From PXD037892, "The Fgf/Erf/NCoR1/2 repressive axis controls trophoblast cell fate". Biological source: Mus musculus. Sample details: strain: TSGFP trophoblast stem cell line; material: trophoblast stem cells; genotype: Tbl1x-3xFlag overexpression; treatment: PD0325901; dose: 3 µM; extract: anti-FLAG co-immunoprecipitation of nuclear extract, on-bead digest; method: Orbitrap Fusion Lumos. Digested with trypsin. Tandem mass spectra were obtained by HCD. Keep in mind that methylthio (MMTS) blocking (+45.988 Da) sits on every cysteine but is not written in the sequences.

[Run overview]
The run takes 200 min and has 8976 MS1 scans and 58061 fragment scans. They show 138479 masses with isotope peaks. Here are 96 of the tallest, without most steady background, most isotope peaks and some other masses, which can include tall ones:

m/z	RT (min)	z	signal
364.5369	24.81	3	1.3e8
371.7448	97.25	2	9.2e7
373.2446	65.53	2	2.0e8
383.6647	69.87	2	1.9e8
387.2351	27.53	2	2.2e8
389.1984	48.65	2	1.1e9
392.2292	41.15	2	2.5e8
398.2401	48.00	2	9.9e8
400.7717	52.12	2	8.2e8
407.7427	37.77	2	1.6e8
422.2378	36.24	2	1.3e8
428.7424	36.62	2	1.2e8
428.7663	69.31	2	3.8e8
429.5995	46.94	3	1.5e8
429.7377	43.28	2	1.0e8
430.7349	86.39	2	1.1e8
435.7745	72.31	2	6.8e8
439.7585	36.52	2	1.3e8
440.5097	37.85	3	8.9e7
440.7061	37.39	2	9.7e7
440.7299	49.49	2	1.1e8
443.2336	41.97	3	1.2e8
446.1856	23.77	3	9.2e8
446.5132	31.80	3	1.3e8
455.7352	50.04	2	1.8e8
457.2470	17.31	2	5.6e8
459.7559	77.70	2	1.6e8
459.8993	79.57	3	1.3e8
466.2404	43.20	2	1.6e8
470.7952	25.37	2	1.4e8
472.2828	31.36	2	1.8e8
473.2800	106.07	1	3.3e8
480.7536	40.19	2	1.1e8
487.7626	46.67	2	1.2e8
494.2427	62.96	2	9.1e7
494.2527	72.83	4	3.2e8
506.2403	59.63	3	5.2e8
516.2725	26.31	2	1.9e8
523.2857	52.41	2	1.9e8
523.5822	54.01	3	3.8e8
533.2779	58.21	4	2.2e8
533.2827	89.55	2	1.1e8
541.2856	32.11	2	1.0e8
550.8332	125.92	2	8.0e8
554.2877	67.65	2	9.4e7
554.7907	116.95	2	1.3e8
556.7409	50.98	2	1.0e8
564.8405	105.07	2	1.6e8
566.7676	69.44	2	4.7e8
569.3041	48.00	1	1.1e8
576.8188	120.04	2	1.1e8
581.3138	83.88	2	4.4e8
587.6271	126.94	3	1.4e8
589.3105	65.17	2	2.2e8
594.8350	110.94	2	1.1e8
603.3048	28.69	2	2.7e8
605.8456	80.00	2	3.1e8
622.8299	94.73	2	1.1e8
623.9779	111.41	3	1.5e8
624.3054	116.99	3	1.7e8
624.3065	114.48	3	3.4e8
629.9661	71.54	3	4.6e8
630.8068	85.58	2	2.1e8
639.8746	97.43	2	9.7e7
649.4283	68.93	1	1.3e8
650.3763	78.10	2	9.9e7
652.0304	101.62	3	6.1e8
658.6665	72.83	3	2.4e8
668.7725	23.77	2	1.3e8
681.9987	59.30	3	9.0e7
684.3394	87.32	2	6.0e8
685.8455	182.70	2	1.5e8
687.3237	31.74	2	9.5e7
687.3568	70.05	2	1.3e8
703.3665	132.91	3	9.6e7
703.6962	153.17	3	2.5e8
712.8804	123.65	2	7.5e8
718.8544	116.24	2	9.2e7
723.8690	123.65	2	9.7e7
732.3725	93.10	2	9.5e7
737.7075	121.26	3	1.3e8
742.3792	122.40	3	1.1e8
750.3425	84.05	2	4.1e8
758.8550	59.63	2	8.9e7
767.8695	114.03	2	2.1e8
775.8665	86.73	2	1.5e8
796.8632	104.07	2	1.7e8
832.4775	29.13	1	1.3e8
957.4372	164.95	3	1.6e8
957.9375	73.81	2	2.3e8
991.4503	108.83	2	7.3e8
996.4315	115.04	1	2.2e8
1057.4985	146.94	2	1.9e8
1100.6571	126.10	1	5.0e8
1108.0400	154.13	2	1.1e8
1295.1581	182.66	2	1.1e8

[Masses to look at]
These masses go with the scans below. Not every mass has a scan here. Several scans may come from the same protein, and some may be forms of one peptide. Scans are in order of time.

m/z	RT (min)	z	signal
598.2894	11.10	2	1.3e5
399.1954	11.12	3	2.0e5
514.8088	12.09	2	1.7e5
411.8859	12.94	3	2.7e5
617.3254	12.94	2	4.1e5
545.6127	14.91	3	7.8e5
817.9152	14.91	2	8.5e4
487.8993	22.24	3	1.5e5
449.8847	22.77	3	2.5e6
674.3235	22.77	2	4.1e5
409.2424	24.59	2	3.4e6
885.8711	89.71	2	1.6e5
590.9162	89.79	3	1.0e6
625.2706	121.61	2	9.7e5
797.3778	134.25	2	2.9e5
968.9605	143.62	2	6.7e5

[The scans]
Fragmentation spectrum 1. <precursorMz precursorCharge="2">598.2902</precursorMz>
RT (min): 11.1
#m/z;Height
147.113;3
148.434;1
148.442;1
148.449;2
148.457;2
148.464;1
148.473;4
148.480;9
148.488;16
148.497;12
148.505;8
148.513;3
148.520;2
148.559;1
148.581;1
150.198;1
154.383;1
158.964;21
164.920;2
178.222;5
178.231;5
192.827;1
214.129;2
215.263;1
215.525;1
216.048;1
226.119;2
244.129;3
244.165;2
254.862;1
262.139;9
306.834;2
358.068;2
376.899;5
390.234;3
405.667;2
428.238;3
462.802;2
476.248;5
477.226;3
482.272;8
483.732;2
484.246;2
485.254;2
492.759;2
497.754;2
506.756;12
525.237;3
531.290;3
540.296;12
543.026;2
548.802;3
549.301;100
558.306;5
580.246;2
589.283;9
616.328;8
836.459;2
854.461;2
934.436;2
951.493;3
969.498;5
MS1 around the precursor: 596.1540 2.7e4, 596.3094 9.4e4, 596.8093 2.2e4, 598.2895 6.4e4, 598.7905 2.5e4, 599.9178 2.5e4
Putative peptide: LERT[+79.9663]PEKDK
Confidence: 0.99
From: E3 ubiquitin-protein ligase RBBP6 (Rbbp6, P97868)
Marked peaks: 147.11 y1, 244.13 y2-H2O, 262.14 y2, 390.23 y3, 428.24 y7-H3PO4²⁺, 476.25 b8-H3PO4²⁺, 477.23 y7²⁺, 482.27 b4-H3PO4, 492.76 y8-H3PO4²⁺, 525.24 b8²⁺, 549.30 precursor-H3PO4²⁺, 580.25 b4, 589.28 precursor-H2O²⁺, 616.33 y5, 836.46 b7-H3PO4, 934.44 b7, 951.49 b8-H3PO4

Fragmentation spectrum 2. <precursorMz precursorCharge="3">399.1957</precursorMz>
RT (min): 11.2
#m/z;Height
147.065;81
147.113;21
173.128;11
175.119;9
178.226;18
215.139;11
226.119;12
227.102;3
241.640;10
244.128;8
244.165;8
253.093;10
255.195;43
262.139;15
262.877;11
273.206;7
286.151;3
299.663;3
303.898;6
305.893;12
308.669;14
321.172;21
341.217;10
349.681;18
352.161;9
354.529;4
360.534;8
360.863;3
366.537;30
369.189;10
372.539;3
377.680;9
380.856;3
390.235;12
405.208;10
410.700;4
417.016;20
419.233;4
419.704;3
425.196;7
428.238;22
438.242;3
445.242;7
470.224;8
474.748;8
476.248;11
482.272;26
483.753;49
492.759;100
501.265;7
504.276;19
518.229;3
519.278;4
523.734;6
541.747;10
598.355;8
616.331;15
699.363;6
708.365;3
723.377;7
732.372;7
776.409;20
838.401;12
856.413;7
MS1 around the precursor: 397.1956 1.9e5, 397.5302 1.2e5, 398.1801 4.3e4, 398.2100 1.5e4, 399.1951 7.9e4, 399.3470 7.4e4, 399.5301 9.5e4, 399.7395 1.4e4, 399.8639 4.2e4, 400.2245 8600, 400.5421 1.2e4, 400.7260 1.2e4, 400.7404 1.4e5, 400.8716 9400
Same neutral mass as scan 1, at another charge and at about the same time. Shared peaks include that scan's y1, y2, y3 and y5.
Putative peptide: LERT[+79.9663]PEKDK
Confidence: 0.99
From: E3 ubiquitin-protein ligase RBBP6 (Rbbp6, P97868)
Marked peaks: 147.11 y1, 215.14 a2, 241.64 b4-H3PO4²⁺, 244.13 y2-H2O, 262.14 y2, 299.66 y5-H2O²⁺, 308.67 y5²⁺, 366.54 precursor-H3PO4³⁺, 390.24 y3, 428.24 y7-H3PO4²⁺, 470.22 internal PEKD, 476.25 b8-H3PO4²⁺, 482.27 b4-H3PO4, 492.76 y8-H3PO4²⁺, 501.27 y4-H2O, 519.28 y4, 541.75 y8²⁺, 616.33 y5, 699.36 y6-H3PO4, 708.37 b6-H3PO4

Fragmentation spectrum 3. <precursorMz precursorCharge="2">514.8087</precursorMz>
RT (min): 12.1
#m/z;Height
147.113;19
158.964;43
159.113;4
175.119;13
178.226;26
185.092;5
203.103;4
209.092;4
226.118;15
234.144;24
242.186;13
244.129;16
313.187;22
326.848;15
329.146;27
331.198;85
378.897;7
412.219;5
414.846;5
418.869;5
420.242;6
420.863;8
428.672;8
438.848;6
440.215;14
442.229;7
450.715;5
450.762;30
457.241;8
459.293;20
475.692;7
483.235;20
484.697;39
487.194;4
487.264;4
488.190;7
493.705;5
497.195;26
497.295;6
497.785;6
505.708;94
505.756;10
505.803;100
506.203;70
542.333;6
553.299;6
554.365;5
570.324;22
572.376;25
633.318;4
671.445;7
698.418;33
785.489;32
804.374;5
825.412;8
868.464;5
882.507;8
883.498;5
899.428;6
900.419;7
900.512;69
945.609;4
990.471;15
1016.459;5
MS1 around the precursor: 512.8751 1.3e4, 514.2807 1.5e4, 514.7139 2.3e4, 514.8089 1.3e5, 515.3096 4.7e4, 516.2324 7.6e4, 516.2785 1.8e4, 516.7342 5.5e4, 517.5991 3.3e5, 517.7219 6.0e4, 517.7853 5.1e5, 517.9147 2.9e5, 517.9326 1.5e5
Putative peptide: KDNVLKPSK
Confidence: 0.99
From: E3 ubiquitin-protein ligase RBBP6 (Rbbp6, P97868)
Marked peaks: 147.11 y1, 185.09 internal PS, 226.12 b2-H2O, 234.14 y2, 242.19 internal LK, 244.13 b2, 313.19 y3-H2O, 329.15 internal DNV, 331.20 y3, 440.22 b4-NH3, 442.23 internal DNVL, 450.76 y8²⁺, 457.24 b4, 459.29 y4, 505.80 precursor-H2O²⁺, 542.33 a5, 553.30 b5-NH3, 554.37 y5-H2O, 570.32 b5, 572.38 y5, 671.45 y6, 698.42 b6, 785.49 y7, 882.51 b8, 900.51 y8

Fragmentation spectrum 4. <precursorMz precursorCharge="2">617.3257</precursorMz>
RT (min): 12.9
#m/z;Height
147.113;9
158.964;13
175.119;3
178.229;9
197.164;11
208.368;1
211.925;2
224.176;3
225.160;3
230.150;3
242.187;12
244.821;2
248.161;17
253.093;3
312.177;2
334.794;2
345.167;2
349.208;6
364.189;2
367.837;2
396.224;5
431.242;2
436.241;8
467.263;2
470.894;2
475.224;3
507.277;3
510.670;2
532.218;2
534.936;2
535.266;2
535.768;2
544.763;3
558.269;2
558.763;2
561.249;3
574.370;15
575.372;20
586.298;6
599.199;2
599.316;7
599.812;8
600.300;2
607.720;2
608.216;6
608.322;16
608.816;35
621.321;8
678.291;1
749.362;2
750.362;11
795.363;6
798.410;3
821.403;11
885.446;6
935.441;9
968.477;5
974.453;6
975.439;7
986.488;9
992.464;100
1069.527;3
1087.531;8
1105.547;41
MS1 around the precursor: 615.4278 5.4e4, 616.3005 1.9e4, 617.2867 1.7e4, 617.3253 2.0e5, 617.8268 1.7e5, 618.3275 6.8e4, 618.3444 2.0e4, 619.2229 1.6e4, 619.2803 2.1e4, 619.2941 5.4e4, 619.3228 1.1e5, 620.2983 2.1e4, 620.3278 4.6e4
Putative peptide: KIGNAENASTTK
Confidence: 0.99
From: E3 ubiquitin-protein ligase RBBP6 (Rbbp6, P97868)
Marked peaks: 147.11 y1, 224.18 b2-H2O, 225.16 b2-NH3, 230.15 y2-H2O, 242.19 b2, 248.16 y2, 349.21 y3, 364.19 b7²⁺, 396.22 b4-NH3, 436.24 y4, 467.26 b5-NH3, 507.28 y5, 535.27 b11-H2O²⁺, 535.77 b11-H2O²⁺+i, 544.76 y11-NH3²⁺, 608.32 precursor-H2O²⁺, 608.82 precursor-NH3²⁺, 621.32 y6, 750.36 y7, 798.41 b8, 821.40 y8, 885.45 b9, 935.44 y9, 968.48 b10-H2O, 974.45 y10-H2O, 975.44 y10-NH3, 986.49 b10, 992.46 y10, 1069.53 b11-H2O, 1087.53 b11, 1105.55 y11

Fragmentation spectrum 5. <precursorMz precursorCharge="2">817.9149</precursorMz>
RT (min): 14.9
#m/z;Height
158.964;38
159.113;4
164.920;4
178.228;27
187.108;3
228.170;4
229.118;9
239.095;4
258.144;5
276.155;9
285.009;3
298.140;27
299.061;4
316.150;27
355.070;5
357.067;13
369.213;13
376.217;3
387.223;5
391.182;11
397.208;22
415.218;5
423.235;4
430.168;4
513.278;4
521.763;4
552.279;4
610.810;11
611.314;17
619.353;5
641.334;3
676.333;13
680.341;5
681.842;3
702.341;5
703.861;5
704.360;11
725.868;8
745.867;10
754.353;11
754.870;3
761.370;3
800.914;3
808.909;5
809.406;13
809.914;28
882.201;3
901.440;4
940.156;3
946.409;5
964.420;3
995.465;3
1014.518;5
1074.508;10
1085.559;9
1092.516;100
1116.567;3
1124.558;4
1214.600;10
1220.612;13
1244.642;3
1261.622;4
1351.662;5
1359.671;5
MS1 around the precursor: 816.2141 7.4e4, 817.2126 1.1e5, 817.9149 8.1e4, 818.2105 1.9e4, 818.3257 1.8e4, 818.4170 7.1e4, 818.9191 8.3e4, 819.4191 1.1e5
Putative peptide: IDSVKPSSSSQKDEK
Confidence: 0.99
From: E3 ubiquitin-protein ligase RBBP6 (Rbbp6, P97868)
Marked peaks: 159.11 internal SV-CO, 187.11 internal SV, 228.17 internal VK, 229.12 b2, 258.14 y2-H2O, 276.16 y2, 298.14 b3-H2O, 316.15 b3, 387.22 a4, 391.18 y3, 397.21 b4-H2O, 415.22 b4, 610.81 y11²⁺, 611.31 y11²⁺+i, 680.34 b13²⁺, 703.86 y13²⁺, 761.37 y14²⁺, 808.91 precursor-H2O²⁺, 809.41 precursor-NH3²⁺, 995.47 y9, 1074.51 y10-H2O, 1092.52 y10, 1220.61 y11, 1244.64 b12, 1359.67 b13

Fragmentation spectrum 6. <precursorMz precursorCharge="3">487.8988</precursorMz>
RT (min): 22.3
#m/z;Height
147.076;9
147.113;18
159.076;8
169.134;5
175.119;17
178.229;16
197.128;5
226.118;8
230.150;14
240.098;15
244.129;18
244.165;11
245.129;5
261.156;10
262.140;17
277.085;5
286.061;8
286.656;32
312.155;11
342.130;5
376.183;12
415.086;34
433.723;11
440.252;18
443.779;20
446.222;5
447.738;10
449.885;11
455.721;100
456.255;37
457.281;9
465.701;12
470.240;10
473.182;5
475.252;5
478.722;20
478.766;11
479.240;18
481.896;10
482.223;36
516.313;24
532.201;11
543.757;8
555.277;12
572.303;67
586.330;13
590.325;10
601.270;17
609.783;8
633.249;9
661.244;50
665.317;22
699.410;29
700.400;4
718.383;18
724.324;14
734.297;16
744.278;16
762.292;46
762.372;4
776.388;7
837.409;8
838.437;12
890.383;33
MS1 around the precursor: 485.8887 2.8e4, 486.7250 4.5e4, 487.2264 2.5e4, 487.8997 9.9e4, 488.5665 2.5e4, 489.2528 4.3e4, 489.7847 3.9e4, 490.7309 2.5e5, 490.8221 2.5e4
Putative peptide: RPCEETKPVDKN
Confidence: 0.99
From: E3 ubiquitin-protein ligase RBBP6 (Rbbp6, P97868)
Marked peaks: 244.13 y2-NH3, 261.16 y2, 286.66 y5²⁺, 312.16 internal PVD, 376.18 y3, 440.25 internal KPVD, 475.25 y4, 481.90 precursor-H2O³⁺, 482.22 precursor-NH3³⁺, 532.20 b4, 543.76 b9²⁺, 555.28 y5-NH3, 572.30 y5, 601.27 b10²⁺, 633.25 a5, 661.24 b5, 665.32 b11²⁺, 700.40 y6, 734.30 a6, 744.28 b6-H2O, 762.29 b6, 890.38 b7

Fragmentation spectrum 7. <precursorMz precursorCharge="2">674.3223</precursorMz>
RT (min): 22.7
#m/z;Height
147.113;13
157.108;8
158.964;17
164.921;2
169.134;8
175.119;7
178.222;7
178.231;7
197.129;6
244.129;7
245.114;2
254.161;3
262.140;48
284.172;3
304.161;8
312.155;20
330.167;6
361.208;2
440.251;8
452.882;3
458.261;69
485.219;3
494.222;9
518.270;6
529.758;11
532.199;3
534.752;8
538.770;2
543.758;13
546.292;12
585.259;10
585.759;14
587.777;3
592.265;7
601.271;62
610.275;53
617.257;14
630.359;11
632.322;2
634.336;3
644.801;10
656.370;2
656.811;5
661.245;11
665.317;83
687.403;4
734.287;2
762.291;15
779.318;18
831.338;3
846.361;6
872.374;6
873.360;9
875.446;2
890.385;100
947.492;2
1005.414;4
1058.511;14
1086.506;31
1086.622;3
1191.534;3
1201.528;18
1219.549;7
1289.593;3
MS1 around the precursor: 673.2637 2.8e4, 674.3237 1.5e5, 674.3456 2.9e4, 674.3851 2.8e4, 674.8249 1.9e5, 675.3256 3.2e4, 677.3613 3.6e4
Relative to scan 6, the neutral mass is about 114.04 Da lighter. Recurring here: that scan's b4, b5, b6, b7, b9²⁺ and b10²⁺. Shifted by that mass: scan 6's y2 to 147.11 (y1 here), y3 to 262.14 (y2 here), y4 to 361.21 (y3 here), y5 to 458.26 (y4 here).
Putative peptide: RPCEETKPVDK
Confidence: 0.99
From: E3 ubiquitin-protein ligase RBBP6 (Rbbp6, P97868)
Marked peaks: 147.11 y1, 169.13 internal PV-CO, 197.13 internal PV, 244.13 y2-H2O, 245.11 y2-NH3, 254.16 b2, 262.14 y2, 312.16 internal PVD, 361.21 y3, 440.25 y4-H2O, 458.26 y4, 485.22 b8-H2O²⁺, 494.22 b8²⁺, 532.20 b4, 534.75 b9-H2O²⁺, 543.76 b9²⁺, 592.27 b10-H2O²⁺, 601.27 b10²⁺, 661.25 b5, 665.32 precursor-H2O²⁺, 687.40 y6, 734.29 internal PCEETK, 762.29 b6, 872.37 b7-H2O, 873.36 b7-NH3, 890.39 b7, 1058.51 a9, 1086.51 b9, 1191.53 y10, 1201.53 b10

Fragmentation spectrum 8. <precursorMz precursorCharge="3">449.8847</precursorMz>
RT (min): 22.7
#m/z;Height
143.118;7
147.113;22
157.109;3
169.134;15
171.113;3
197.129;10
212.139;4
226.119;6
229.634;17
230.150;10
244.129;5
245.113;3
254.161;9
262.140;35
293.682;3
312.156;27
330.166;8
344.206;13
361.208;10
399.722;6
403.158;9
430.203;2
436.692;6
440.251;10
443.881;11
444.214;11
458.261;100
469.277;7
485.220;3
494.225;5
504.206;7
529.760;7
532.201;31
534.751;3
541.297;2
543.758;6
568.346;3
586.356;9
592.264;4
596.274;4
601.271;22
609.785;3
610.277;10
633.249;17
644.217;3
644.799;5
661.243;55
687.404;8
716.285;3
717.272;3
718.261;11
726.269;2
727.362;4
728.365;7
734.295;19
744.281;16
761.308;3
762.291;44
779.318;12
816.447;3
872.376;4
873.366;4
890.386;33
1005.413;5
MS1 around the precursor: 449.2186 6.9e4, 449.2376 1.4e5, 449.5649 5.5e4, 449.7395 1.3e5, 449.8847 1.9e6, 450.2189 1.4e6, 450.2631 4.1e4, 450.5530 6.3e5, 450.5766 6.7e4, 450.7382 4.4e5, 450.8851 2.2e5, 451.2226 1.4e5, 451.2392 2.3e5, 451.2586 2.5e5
Same neutral mass as scan 7, in a different charge state and at about the same time. Recurring here: scan 7's b8²⁺, b9²⁺, b10²⁺, y1, y2, y3, y4 and y6.
Putative peptide: RPCEETKPVDK
Confidence: 0.99
From: E3 ubiquitin-protein ligase RBBP6 (Rbbp6, P97868)
Marked peaks: 147.11 y1, 169.13 internal PV-CO, 197.13 internal PV, 212.14 internal TK-H2O, 229.63 y4²⁺, 230.15 internal TK, 244.13 y2-H2O, 245.11 y2-NH3, 254.16 b2, 262.14 y2, 293.68 y5²⁺, 312.16 internal PVD, 344.21 y6²⁺, 361.21 y3, 399.72 y7-H2O²⁺, 403.16 b3, 436.69 b7-H2O²⁺, 440.25 y4-H2O, 443.88 precursor-H2O³⁺, 444.21 precursor-NH3³⁺, 458.26 y4, 485.22 b8-H2O²⁺, 494.23 b8²⁺, 504.21 a4, 532.20 b4, 534.75 b9-H2O²⁺, 543.76 b9²⁺, 568.35 y5-H2O, 586.36 y5, 592.26 b10-H2O²⁺, 596.27 y10²⁺, 601.27 b10²⁺, 633.25 a5, 644.22 b5-NH3, 661.24 b5, 687.40 y6, 734.30 a6, 744.28 b6-H2O, 762.29 b6, 816.45 y7, 872.38 b7-H2O, 873.37 b7-NH3, 890.39 b7

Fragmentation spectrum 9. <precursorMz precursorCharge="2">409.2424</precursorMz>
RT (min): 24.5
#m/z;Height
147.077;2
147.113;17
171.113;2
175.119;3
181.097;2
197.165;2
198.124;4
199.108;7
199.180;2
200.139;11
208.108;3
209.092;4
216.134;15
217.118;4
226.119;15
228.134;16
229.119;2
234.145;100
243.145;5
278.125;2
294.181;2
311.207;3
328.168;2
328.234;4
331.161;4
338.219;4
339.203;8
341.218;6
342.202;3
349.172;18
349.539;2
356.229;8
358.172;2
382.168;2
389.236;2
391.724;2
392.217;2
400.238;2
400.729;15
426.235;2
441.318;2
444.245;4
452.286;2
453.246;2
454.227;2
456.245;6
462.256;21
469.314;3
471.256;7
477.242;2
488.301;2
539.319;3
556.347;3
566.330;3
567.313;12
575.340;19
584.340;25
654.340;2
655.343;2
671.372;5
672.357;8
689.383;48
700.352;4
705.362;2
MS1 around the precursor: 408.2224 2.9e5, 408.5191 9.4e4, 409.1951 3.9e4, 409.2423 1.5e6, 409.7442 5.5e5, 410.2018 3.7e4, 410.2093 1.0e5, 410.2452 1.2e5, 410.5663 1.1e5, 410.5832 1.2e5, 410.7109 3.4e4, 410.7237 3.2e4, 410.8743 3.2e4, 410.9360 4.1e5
Putative peptide: KNILDSK
Confidence: 0.90
Marked peaks: 147.11 y1, 200.14 internal NI-CO, 216.13 y2-H2O, 217.12 y2-NH3, 226.12 b2-NH3, 228.13 internal NI, 229.12 internal LD, 234.15 y2, 243.15 b2, 328.23 a3, 331.16 y3-H2O, 338.22 b3-H2O, 339.20 b3-NH3, 341.22 internal NIL, 342.20 internal ILD, 349.17 y3, 356.23 b3, 400.24 precursor-H2O²⁺, 400.73 precursor-NH3²⁺, 441.32 a4, 444.25 y4-H2O, 452.29 b4-NH3, 456.25 internal NILD, 462.26 y4, 469.31 b4, 556.35 a5, 566.33 b5-H2O, 567.31 b5-NH3, 575.34 y5, 584.34 b5, 654.34 b6-NH3, 671.37 b6, 672.36 y6-NH3, 689.38 y6

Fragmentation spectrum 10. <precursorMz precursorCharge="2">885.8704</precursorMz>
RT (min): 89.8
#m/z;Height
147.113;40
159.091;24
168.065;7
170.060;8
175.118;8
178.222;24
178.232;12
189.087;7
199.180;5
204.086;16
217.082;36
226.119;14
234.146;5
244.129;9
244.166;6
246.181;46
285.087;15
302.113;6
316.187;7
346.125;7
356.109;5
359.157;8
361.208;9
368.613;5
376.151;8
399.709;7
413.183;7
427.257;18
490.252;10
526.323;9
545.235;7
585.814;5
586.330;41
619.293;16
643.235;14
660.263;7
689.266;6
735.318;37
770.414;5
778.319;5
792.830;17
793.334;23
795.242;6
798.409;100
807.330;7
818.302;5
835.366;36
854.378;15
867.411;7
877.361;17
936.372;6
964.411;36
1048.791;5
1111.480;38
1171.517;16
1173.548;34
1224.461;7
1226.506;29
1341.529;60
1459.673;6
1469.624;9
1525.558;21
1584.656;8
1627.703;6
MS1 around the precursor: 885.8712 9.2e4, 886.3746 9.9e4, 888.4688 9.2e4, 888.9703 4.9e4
Putative peptide: WDKDDFESEEEDVK
Confidence: 0.99
From: E3 ubiquitin-protein ligase RBBP6 (Rbbp6, P97868)
Marked peaks: 147.11 y1, 159.09 W immonium, 189.09 internal ES-CO, 217.08 internal ES, 244.13 internal DK, 246.18 y2, 302.11 b2, 346.13 internal ESE, 359.16 internal DKD, 361.21 y3, 413.18 b3-NH3, 490.25 y4, 545.24 b4, 619.29 y5, 643.24 b5-NH3, 660.26 b5, 735.32 y12²⁺, 792.83 y13²⁺, 793.33 y13²⁺+i, 807.33 b6, 835.37 y7, 877.36 precursor-NH3²⁺, 936.37 b7, 964.41 y8, 1111.48 y9, 1226.51 y10, 1341.53 y11, 1469.62 y12, 1525.56 b12, 1584.66 y13

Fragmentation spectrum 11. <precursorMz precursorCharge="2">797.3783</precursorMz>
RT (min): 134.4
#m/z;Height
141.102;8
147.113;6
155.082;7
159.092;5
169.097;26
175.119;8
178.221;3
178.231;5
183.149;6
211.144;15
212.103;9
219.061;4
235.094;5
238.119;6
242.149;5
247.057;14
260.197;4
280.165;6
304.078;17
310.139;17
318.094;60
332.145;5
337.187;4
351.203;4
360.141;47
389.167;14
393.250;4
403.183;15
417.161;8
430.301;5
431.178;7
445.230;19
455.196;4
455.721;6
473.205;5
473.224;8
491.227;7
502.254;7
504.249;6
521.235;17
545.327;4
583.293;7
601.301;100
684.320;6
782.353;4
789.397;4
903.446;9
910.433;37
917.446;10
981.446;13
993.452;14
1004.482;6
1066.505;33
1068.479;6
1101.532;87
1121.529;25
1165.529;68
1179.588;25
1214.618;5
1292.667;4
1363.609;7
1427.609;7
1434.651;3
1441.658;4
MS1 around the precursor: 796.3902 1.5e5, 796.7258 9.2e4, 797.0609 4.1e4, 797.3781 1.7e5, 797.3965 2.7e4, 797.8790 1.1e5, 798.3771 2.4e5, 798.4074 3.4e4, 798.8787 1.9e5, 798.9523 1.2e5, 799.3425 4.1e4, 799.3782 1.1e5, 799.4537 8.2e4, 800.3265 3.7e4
Putative peptide: LPCIPNPPDPPMEK
Confidence: 0.99
From: E3 ubiquitin-protein ligase RBBP6 (Rbbp6, P97868)
Marked peaks: 147.11 y1, 183.15 a2, 211.14 b2, 310.14 internal PPD, 332.15 a3, 360.14 b3, 445.23 a4, 455.20 internal PPME, 455.72 y8²⁺, 473.22 b4, 504.25 y4, 521.24 internal PNPPD, 583.29 y5-H2O, 601.30 y5, 684.32 b6, 910.43 y8, 993.45 b9, 1121.53 y10

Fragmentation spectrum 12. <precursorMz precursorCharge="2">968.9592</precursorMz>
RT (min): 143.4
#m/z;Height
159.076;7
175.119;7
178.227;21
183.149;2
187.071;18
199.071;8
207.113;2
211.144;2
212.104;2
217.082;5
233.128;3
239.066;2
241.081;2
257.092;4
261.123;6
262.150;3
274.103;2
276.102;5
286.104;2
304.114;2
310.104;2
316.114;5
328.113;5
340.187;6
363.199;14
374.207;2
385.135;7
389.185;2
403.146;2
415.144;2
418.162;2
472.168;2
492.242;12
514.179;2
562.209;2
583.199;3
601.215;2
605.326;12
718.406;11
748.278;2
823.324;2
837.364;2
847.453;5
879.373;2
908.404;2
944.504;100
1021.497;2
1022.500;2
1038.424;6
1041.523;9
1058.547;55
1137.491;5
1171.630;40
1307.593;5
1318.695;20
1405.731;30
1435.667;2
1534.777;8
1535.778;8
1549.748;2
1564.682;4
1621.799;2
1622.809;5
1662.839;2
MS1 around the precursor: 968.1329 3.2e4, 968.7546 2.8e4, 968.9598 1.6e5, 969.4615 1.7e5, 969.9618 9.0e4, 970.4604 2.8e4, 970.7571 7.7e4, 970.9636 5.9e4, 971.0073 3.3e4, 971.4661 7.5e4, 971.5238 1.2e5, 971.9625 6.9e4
Putative peptide: GEESESFLNPELLETSR
Confidence: 0.99
From: E3 ubiquitin-protein ligase RBBP6 (Rbbp6, P97868)
Marked peaks: 159.08 a2, 175.12 y1, 187.07 b2, 199.07 internal ES-H2O, 212.10 internal NP, 217.08 internal ES, 262.15 y2, 286.10 internal SES-H2O, 304.11 internal SES, 316.11 b3, 340.19 internal PEL, 363.20 y3, 385.14 b4-H2O, 403.15 b4, 492.24 y4, 514.18 b5-H2O, 601.22 b6-H2O, 605.33 y5, 718.41 y6, 748.28 b7-H2O, 847.45 y7, 879.37 b8, 944.50 y8, 1041.52 y9-NH3, 1058.55 y9, 1171.63 y10, 1318.70 y11, 1405.73 y12, 1534.78 y13, 1535.78 y13+i, 1621.80 y14

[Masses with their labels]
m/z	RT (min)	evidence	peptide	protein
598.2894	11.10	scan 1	LERT[+79.9663]PEKDK	Rbbp6
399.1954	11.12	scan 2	LERT[+79.9663]PEKDK	Rbbp6
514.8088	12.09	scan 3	KDNVLKPSK	Rbbp6
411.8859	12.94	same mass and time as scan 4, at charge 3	KIGNAENASTTK	Rbbp6
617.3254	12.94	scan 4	KIGNAENASTTK	Rbbp6
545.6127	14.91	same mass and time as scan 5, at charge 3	IDSVKPSSSSQKDEK	Rbbp6
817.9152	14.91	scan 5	IDSVKPSSSSQKDEK	Rbbp6
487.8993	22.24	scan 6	RPCEETKPVDKN	Rbbp6
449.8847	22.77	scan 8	RPCEETKPVDK	Rbbp6
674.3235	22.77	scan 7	RPCEETKPVDK	Rbbp6
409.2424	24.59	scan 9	KNILDSK	-
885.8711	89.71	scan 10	WDKDDFESEEEDVK	Rbbp6
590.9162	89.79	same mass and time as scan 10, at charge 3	WDKDDFESEEEDVK	Rbbp6
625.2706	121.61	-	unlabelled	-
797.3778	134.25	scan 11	LPCIPNPPDPPMEK	Rbbp6
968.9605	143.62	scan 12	GEESESFLNPELLETSR	Rbbp6

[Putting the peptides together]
- Scans 1, 2, 3, 4, 5, 6, 7, 8, 10, 11 and 12: 9 peptides of E3 ubiquitin-protein ligase RBBP6 (Rbbp6, P97868). These scans cover residues 943-959, 1032-1040, 1070-1084, 1191-1199, 1219-1230, 1322-1335, 1553-1564 and 1587-1600 of its 1790 residues.